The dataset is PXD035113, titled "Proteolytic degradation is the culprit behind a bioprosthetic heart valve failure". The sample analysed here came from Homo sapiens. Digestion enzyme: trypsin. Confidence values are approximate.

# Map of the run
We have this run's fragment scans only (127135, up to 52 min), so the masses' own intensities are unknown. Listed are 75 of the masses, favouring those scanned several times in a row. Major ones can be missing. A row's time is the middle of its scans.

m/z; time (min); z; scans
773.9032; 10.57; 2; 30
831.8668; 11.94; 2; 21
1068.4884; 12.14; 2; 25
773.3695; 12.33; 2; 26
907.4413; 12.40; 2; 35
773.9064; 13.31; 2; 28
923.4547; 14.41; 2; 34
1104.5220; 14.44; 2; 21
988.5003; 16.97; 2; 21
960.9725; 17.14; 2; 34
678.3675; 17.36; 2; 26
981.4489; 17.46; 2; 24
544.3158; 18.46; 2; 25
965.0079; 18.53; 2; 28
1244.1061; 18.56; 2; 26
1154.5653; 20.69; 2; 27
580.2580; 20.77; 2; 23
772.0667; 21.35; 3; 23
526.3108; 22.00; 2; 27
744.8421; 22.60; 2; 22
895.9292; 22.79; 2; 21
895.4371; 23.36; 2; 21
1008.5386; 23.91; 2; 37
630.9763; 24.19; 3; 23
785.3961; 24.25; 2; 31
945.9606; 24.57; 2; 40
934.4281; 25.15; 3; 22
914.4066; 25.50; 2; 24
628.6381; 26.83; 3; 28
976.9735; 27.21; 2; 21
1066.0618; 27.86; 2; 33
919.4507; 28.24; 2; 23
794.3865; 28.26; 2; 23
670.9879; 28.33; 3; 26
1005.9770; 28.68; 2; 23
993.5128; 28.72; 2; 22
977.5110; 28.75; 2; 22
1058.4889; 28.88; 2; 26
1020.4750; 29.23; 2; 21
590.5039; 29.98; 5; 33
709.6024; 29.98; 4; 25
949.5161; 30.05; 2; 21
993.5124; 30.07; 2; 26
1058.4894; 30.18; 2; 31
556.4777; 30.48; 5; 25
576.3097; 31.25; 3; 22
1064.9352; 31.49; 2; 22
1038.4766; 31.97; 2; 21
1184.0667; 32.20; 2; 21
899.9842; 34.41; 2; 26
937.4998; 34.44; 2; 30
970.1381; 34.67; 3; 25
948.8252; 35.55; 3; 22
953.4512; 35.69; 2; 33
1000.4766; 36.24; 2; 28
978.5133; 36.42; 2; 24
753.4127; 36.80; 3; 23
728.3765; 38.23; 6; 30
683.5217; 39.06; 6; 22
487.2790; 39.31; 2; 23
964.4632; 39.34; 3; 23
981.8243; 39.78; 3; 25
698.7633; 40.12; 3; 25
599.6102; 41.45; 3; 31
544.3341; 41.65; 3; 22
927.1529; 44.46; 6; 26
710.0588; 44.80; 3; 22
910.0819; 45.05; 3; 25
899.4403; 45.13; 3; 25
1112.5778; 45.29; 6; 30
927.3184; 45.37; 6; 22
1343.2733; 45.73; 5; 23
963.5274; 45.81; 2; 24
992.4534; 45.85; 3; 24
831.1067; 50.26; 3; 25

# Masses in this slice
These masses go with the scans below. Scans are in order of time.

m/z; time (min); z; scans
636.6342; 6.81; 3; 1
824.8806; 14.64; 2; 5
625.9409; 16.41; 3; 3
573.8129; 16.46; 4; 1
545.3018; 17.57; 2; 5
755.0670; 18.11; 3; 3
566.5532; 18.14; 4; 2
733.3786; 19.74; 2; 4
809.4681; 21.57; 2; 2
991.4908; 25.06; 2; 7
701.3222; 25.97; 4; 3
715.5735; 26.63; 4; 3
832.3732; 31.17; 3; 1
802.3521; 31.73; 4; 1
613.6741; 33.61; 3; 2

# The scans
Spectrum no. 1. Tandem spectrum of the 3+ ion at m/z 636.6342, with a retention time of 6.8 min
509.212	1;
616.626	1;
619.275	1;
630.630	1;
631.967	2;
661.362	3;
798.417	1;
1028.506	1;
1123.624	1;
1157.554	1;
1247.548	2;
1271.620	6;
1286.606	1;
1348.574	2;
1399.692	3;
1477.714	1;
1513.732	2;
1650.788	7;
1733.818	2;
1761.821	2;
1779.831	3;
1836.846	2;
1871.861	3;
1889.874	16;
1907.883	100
Assignment: AGEHNIEETEHTEQKR
Estimated confidence: 0.99
What each peak is: parent = 1907.883, y13 = 1650.788, y5 = 661.362, y14 = 1779.831, y11 = 1399.692, b11 = 1247.548, y12 = 1513.732, y15 = 1836.846, y14-H2O = 1761.821, b12 = 1348.574, parent-H2O 3+ = 630.630, y8 = 1028.506, y6 = 798.417, y9 = 1157.554, y10 = 1286.606, b5 = 509.212

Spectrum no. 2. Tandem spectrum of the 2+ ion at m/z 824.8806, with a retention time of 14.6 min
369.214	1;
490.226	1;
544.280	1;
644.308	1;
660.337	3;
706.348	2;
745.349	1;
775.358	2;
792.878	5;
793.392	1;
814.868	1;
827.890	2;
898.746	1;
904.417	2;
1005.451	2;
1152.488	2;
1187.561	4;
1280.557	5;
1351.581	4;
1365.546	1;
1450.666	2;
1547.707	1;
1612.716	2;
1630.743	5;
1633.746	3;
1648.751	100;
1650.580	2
Assignment: TPVAQM(ox)TEDAVDAER
Estimated confidence: 0.99
What each peak is: parent = 1648.751, parent-CH4SO 2+ = 792.878, y11 = 1280.557, y12 = 1351.581, y6 = 660.337, y9 = 1005.451, y7 = 775.358, y10 = 1152.488, y13 = 1450.666, b4 = 369.214, y4 = 490.226, y14 = 1547.707, b7 = 745.349, b6 = 644.308

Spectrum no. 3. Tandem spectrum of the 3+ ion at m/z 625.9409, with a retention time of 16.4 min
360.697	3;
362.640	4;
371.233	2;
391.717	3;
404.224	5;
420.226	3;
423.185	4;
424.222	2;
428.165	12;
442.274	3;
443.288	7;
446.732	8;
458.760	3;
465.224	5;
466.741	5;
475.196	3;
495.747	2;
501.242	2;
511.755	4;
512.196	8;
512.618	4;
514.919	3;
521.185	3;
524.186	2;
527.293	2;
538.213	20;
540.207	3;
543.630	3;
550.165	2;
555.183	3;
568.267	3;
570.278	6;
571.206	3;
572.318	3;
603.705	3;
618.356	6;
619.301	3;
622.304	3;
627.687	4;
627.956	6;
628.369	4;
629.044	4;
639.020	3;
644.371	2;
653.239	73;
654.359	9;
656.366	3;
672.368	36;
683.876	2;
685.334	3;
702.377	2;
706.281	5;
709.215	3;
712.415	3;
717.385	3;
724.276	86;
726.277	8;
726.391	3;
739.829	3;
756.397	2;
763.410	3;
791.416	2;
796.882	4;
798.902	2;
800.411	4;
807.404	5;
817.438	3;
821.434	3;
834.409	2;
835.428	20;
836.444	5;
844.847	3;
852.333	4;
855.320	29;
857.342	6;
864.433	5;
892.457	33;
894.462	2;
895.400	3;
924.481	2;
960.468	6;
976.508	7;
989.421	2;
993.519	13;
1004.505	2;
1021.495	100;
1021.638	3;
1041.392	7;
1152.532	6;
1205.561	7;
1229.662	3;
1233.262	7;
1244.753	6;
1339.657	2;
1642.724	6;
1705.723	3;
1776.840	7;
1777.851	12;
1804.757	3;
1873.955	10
Assignment: ATLRETYGEMADC(cam)C(cam)AK
Estimated confidence: 0.99
What each peak is: b9 = 1021.495, y6 = 724.276, y5 = 653.239, b6 = 672.368, b8 = 892.457, y7 = 855.320, b7 = 835.428, y4 = 538.213, y7 2+ = 428.165, b6-H2O = 654.359, y9-H2O 2+ = 512.196, b8 2+ = 446.732, b11-H2O = 1205.561, y9 = 1041.392, b10 = 1152.532, y6 2+ = 362.640, y15 = 1804.757, b10-NH3 2+ = 568.267, b4 = 442.274, y9 2+ = 521.185, a6 = 644.371

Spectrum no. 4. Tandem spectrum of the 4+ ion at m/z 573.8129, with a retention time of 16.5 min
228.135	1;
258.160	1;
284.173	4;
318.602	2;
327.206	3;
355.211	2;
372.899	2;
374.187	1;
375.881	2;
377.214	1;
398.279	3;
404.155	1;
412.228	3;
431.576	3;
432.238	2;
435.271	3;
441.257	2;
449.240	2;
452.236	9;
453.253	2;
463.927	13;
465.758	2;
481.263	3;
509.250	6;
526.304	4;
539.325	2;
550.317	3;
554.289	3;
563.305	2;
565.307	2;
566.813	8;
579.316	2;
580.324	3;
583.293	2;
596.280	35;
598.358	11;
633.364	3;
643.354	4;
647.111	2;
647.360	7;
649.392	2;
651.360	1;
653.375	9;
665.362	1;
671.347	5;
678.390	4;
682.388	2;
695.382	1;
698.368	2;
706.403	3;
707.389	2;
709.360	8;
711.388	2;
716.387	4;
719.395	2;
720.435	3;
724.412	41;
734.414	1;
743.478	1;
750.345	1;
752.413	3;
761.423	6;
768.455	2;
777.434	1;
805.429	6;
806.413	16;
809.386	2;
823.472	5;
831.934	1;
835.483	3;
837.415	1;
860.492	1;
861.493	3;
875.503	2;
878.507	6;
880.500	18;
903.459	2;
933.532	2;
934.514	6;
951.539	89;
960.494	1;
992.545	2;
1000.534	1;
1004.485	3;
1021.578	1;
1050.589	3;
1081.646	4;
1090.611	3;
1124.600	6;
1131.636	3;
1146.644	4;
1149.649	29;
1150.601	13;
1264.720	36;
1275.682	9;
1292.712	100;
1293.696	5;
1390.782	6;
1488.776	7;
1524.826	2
Assignment: K(cam)REEAPSLRPAPPPISGGGYR
Estimated confidence: 0.30
Other possibilities: KRE(cam)EAPSLRPAPPPISGGGYR (0.20); KREE(cam)APSLRPAPPPISGGGYR (0.10); (cam)-KREEAPSLRPAPPPISGGGYR (0.10)
Localization is not certain.
What each peak is, taking the likeliest candidate: b11 = 1292.712, y6 = 596.280, y8 = 806.413, b12 3+ = 463.927, y12-H2O = 1150.601, b11-NH3 = 1275.682, y9 2+ = 452.236, y7 = 709.360, y5 = 509.250, b9 = 1124.600, b5 = 671.347, a5 = 643.354, b11 3+ = 431.576, b9-NH3 2+ = 554.289, b3-H2O = 453.253, b4-NH3 = 583.293, y15 = 1524.826, y9 = 903.459, y14 2+ = 719.395, b12 2+ = 695.382, y10 = 1000.534, b7-H2O = 837.415

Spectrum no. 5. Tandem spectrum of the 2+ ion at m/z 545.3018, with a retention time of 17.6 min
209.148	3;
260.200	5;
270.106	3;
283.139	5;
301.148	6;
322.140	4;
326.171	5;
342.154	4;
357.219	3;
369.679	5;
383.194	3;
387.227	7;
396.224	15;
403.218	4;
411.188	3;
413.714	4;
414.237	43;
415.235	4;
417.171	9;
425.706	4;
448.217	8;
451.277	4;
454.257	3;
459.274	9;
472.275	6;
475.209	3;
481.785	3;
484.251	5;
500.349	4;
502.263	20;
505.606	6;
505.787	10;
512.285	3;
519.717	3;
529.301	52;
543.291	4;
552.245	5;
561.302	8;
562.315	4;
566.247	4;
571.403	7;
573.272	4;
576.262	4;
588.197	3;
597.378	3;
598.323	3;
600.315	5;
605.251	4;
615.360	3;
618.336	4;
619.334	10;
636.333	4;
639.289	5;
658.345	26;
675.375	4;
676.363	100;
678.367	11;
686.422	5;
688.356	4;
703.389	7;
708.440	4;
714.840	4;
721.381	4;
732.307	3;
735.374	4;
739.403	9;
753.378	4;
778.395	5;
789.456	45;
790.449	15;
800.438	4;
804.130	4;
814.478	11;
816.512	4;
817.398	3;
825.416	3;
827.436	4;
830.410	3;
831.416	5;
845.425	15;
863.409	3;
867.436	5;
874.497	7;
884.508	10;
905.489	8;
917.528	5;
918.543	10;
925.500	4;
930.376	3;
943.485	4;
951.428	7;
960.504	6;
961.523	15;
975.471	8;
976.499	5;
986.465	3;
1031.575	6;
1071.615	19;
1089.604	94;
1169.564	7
Assignment: GDKLFGPDLK
Estimated confidence: 0.99
What each peak is: y6 = 676.363, y5 = 529.301, y7 = 789.456, b4 = 414.237, y6-H2O = 658.345, b4-H2O = 396.224, y8 2+ = 459.274, b5 = 561.302, b3 = 301.148, y4 = 472.275, y2 = 260.200, int(PDL) = 326.171, b3-H2O = 283.139, b6-H2O = 600.315, y8 = 917.528, b6 = 618.336, b5-H2O = 543.291, int(LFGP) = 415.235, b9 = 943.485, y4-H2O = 454.257, int(GPD) = 270.106, int(GPDL) = 383.194, y3-H2O = 357.219, b8 = 830.410

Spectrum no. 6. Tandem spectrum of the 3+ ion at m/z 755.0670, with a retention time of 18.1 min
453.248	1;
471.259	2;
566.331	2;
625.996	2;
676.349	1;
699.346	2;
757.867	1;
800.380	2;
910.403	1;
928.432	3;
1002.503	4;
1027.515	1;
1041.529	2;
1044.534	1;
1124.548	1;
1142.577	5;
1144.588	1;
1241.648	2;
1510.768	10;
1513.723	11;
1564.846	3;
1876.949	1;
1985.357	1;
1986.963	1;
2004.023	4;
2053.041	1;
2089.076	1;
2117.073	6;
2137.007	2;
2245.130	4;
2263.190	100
Assignment: LRENADSLQASLRPHADELK
Estimated confidence: 0.60
What each peak is: parent = 2263.190, b19 = 2117.073, b18 = 2004.023, b18 2+ = 1002.503, y14 = 1564.846, b6 = 699.346, a19 = 2089.076, b9 = 1027.515, b18-NH3 = 1986.963

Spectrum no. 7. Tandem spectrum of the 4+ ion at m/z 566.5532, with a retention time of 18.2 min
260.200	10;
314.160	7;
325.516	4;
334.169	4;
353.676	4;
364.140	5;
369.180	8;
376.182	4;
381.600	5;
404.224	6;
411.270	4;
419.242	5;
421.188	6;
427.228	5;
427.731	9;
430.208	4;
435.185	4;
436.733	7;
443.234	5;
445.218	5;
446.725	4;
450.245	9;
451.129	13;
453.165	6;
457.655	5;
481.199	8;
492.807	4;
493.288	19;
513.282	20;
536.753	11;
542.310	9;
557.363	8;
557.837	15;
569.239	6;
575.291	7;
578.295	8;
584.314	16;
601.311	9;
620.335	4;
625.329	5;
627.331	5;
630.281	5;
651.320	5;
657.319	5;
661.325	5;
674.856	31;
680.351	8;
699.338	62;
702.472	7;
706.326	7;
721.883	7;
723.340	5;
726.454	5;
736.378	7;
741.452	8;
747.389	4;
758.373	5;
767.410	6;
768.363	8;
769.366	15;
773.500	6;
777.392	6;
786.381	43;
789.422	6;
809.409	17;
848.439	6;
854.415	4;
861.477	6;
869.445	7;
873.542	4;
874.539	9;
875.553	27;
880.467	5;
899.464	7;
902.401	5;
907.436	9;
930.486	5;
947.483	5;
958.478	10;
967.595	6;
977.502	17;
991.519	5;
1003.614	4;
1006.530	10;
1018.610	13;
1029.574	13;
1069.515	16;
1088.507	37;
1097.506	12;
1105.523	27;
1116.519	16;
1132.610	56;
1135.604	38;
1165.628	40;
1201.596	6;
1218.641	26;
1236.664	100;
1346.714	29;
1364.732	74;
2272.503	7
Assignment: LRENADSLQASLRPHADELK
Estimated confidence: 0.99
What each peak is: y11 = 1236.664, y12 = 1364.732, b6 = 699.338, b7 = 786.381, y10 = 1165.628, y12-H2O = 1346.714, y11-H2O = 1218.641, b4 = 513.282, y7 = 809.409, b5 = 584.314, y2 = 260.200, b7-H2O = 768.363, b8 = 899.464, b14-H2O 2+ = 767.410, b16 2+ = 880.467

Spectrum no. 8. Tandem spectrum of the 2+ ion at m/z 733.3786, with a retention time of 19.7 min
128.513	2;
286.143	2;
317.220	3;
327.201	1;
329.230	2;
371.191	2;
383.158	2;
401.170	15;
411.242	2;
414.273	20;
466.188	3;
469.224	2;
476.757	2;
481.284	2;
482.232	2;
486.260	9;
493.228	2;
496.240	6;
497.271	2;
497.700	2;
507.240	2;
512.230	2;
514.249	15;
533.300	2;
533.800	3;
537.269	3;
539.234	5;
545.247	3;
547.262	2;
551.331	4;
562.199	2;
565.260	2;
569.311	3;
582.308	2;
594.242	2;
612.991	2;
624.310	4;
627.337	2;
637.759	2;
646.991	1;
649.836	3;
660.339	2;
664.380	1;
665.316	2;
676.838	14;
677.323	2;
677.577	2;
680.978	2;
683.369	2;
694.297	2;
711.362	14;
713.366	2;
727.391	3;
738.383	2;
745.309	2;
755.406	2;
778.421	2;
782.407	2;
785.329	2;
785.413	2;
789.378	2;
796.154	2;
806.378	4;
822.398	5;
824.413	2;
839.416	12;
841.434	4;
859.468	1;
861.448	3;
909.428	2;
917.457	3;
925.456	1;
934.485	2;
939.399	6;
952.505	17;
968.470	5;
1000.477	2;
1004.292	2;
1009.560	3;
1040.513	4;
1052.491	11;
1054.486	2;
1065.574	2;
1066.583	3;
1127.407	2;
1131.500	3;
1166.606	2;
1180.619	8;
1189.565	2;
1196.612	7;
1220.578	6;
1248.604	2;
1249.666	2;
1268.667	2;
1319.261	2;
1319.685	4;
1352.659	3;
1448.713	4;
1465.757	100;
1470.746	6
Assignment: LGDDLLQC(cam)HPAVK
Estimated confidence: 0.99
What each peak is: parent = 1465.757, y4 = 414.273, y8 = 952.505, b4 = 401.170, b5 = 514.249, y12 2+ = 676.838, y6 = 711.362, y7 = 839.416, b9 = 1052.491, a5 = 486.260, y10 = 1180.619, b5-H2O = 496.240, b11 = 1220.578, y7-NH3 = 822.398, y5 = 551.331, int(C(cam)HPA) = 466.188, y12 = 1352.659, y3 = 317.220, b6 = 627.337, b4-H2O = 383.158, y10-NH3 2+ = 582.308, y9 2+ = 533.300, y8 2+ = 476.757, b7 = 755.406, b3 = 286.143

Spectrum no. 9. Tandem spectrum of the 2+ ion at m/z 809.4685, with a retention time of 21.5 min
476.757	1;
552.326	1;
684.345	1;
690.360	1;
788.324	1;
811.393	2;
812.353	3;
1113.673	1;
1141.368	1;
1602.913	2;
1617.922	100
Assignment: ALHRPDVYLLPPAR
Estimated confidence: 0.35
What each peak is: parent = 1617.922, b6 = 690.360, b8 2+ = 476.757

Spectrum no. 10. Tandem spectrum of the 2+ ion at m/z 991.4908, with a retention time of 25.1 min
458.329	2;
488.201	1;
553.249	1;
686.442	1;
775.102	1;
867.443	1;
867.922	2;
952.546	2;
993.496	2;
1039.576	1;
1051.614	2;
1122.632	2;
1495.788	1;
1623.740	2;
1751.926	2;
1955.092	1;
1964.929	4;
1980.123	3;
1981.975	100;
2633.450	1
Assignment: TEQEEGGEAVHEVEVVIK
Estimated confidence: 0.90
What each peak is: parent = 1981.975, y16-NH3 2+ = 867.922, y10 = 1122.632, y4 = 458.329, y9 = 1051.614, b15 = 1623.740, y8 = 952.546, y6 = 686.442, b4 = 488.201, y16-H2O 2+ = 867.443

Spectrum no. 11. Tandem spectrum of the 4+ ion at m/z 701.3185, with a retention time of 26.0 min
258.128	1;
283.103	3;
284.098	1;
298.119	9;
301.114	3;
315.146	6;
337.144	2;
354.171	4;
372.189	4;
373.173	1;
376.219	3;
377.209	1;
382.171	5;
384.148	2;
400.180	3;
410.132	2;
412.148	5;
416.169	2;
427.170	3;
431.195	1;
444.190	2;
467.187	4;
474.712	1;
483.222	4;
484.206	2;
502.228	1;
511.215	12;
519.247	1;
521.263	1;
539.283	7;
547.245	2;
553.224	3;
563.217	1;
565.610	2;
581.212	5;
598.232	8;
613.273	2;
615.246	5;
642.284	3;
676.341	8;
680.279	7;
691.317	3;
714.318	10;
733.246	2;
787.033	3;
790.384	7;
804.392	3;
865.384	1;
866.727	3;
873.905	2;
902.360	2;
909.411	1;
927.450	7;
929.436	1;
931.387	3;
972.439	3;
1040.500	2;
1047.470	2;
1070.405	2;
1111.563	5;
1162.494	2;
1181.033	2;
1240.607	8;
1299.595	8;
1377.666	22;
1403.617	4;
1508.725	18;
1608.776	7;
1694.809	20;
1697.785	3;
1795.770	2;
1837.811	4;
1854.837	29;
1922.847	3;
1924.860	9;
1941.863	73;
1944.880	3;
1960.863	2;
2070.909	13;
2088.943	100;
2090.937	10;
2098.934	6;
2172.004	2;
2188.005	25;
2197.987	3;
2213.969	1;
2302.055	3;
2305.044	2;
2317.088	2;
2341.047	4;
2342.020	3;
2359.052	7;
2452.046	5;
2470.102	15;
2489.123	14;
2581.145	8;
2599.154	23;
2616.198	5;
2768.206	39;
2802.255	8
Assignment: WQEGNVFSC(cam)SVMHEALHNHYTQK
Estimated confidence: 0.99
What each peak is: y17 = 2088.943, y16 = 1941.863, y15 = 1854.837, y18 = 2188.005, y22-NH3 = 2599.154, y11 = 1377.666, y14 = 1694.809, y12 = 1508.725, y21-H2O = 2470.102, y17-H2O = 2070.909, b6 = 714.318, y16-NH3 = 1924.860, b2-NH3 = 298.119, parent = 2802.255, y10 = 1240.607, y22-H2O 2+ = 1299.595, b5-NH3 = 598.232, y5 = 676.341, y6 = 790.384, y4 = 539.283, y7 = 927.450, y20 = 2359.052, b2 = 315.146, b5 = 615.246, y9 = 1111.563, y22 = 2616.198, y15-NH3 = 1837.811, y20-H2O = 2341.047, y20-NH3 = 2342.020, int(EGN-H2O) = 283.103, int(EGN) = 301.114, b8-NH3 = 931.387, y19 = 2302.055, y3 = 376.219, int(EGNV) = 400.180, y13 2+ = 804.392, y20 3+ = 787.033, b3 = 444.190, y14 3+ = 565.610

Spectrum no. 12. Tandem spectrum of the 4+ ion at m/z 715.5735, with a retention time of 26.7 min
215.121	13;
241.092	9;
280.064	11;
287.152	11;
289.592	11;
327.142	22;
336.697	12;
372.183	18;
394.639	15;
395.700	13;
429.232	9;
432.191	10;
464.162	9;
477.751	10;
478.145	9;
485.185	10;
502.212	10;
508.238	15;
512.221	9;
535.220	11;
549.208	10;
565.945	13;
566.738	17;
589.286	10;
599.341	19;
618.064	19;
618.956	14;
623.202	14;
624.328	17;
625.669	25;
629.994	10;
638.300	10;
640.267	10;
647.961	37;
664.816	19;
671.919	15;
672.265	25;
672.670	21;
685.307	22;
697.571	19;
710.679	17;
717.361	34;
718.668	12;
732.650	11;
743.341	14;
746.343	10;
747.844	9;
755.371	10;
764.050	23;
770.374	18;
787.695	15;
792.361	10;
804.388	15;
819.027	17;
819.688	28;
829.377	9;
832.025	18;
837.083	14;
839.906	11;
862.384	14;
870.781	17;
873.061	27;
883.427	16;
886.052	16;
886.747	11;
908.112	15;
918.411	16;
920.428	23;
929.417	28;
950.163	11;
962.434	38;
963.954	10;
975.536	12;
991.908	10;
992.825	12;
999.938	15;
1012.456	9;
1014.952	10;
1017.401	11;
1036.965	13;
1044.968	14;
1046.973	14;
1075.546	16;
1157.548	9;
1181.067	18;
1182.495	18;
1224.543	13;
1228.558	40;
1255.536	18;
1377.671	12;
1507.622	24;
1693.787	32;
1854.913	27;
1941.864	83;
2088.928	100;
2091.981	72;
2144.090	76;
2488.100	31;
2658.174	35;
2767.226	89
Assignment: unknown

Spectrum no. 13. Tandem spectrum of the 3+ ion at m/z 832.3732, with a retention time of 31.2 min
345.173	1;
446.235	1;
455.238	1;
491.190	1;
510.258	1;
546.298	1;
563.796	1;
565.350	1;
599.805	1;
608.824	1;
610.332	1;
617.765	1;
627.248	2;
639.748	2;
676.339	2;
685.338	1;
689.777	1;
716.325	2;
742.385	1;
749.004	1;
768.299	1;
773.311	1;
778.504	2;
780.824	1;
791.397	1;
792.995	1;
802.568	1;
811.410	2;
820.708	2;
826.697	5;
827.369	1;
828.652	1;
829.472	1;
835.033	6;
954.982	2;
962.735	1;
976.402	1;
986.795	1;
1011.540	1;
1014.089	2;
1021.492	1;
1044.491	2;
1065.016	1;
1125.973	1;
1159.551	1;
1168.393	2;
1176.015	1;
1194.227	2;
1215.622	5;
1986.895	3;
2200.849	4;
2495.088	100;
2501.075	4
Assignment: none found

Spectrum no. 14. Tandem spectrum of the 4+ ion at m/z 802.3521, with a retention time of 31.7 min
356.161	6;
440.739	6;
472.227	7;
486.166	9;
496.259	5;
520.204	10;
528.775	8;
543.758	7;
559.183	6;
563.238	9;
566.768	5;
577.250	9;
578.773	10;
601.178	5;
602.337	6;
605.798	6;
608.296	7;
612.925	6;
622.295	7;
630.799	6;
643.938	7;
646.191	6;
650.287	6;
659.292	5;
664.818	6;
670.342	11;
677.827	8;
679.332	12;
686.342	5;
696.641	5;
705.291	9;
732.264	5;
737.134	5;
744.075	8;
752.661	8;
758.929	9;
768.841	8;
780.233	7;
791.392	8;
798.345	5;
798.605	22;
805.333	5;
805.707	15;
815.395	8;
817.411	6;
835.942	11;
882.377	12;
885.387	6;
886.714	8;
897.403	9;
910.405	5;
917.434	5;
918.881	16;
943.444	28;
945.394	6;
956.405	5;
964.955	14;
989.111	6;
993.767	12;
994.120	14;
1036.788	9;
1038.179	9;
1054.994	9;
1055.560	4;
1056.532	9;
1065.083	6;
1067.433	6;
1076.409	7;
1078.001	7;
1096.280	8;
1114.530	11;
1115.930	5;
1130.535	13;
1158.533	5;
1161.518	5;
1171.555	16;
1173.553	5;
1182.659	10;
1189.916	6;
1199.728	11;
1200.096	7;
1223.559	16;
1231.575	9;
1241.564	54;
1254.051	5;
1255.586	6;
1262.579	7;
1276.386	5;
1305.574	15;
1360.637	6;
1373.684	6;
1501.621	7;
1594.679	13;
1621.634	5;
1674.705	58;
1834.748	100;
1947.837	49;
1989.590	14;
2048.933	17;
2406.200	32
Assignment: VEIYHEGSWGTIC(cam)DDSWDLSDAHVVC(cam)R
Estimated confidence: 0.90
What each peak is: y15 = 1834.748, y14 = 1674.705, b11-H2O = 1241.564, y16 = 1947.837, y8 = 943.444, y10 = 1171.555, a10 = 1130.535, y11 2+ = 679.332, y5 = 670.342, y9 = 1056.532, b8-H2O = 897.403, b12-H2O 2+ = 677.827, y9 2+ = 528.775, y8 2+ = 472.227, b10 = 1158.533

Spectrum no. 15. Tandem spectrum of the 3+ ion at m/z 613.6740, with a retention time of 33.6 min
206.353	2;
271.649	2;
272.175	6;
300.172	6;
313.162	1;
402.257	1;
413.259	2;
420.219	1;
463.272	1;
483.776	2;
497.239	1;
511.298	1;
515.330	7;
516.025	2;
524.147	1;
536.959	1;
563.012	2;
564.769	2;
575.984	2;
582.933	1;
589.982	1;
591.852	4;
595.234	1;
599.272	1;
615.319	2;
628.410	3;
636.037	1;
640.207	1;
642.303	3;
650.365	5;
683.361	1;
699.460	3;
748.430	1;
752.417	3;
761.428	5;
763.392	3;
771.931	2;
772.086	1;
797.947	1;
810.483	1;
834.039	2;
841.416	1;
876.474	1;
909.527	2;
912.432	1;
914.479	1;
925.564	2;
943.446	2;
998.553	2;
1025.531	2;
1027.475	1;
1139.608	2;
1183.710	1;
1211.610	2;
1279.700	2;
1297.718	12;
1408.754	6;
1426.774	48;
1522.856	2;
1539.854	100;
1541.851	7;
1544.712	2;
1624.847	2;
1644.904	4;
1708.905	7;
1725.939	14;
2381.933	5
Assignment: LWLEDRTPEALLQVR
Estimated confidence: 0.99
What each peak is: y13 = 1539.854, y12 = 1426.774, y14 = 1725.939, y11 = 1297.718, y14-NH3 = 1708.905, y4 = 515.330, y12-H2O = 1408.754, a2 = 272.175, b2 = 300.172, y13-H2O 2+ = 761.428, y10 2+ = 591.852, y5 = 628.410, y6 = 699.460, y14 3+ = 575.984, y8 = 925.564, b3 = 413.259, y11-H2O = 1279.700, b10 = 1211.610, y7-H2O = 810.483, b7 = 914.479, y8 2+ = 463.272

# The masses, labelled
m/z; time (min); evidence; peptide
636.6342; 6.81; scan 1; AGEHNIEETEHTEQKR
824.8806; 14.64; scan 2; TPVAQM(ox)TEDAVDAER
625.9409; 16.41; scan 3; ATLRETYGEMADC(cam)C(cam)AK
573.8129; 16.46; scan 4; K(cam)REEAPSLRPAPPPISGGGYR (only a guess)
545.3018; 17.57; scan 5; GDKLFGPDLK
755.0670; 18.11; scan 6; LRENADSLQASLRPHADELK (uncertain)
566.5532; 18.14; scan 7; LRENADSLQASLRPHADELK
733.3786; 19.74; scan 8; LGDDLLQC(cam)HPAVK
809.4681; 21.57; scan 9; ALHRPDVYLLPPAR (only a guess)
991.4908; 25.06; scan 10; TEQEEGGEAVHEVEVVIK
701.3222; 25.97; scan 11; WQEGNVFSC(cam)SVMHEALHNHYTQK
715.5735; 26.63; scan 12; unassigned
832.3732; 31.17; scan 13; unassigned
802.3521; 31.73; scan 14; VEIYHEGSWGTIC(cam)DDSWDLSDAHVVC(cam)R
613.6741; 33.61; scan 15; LWLEDRTPEALLQVR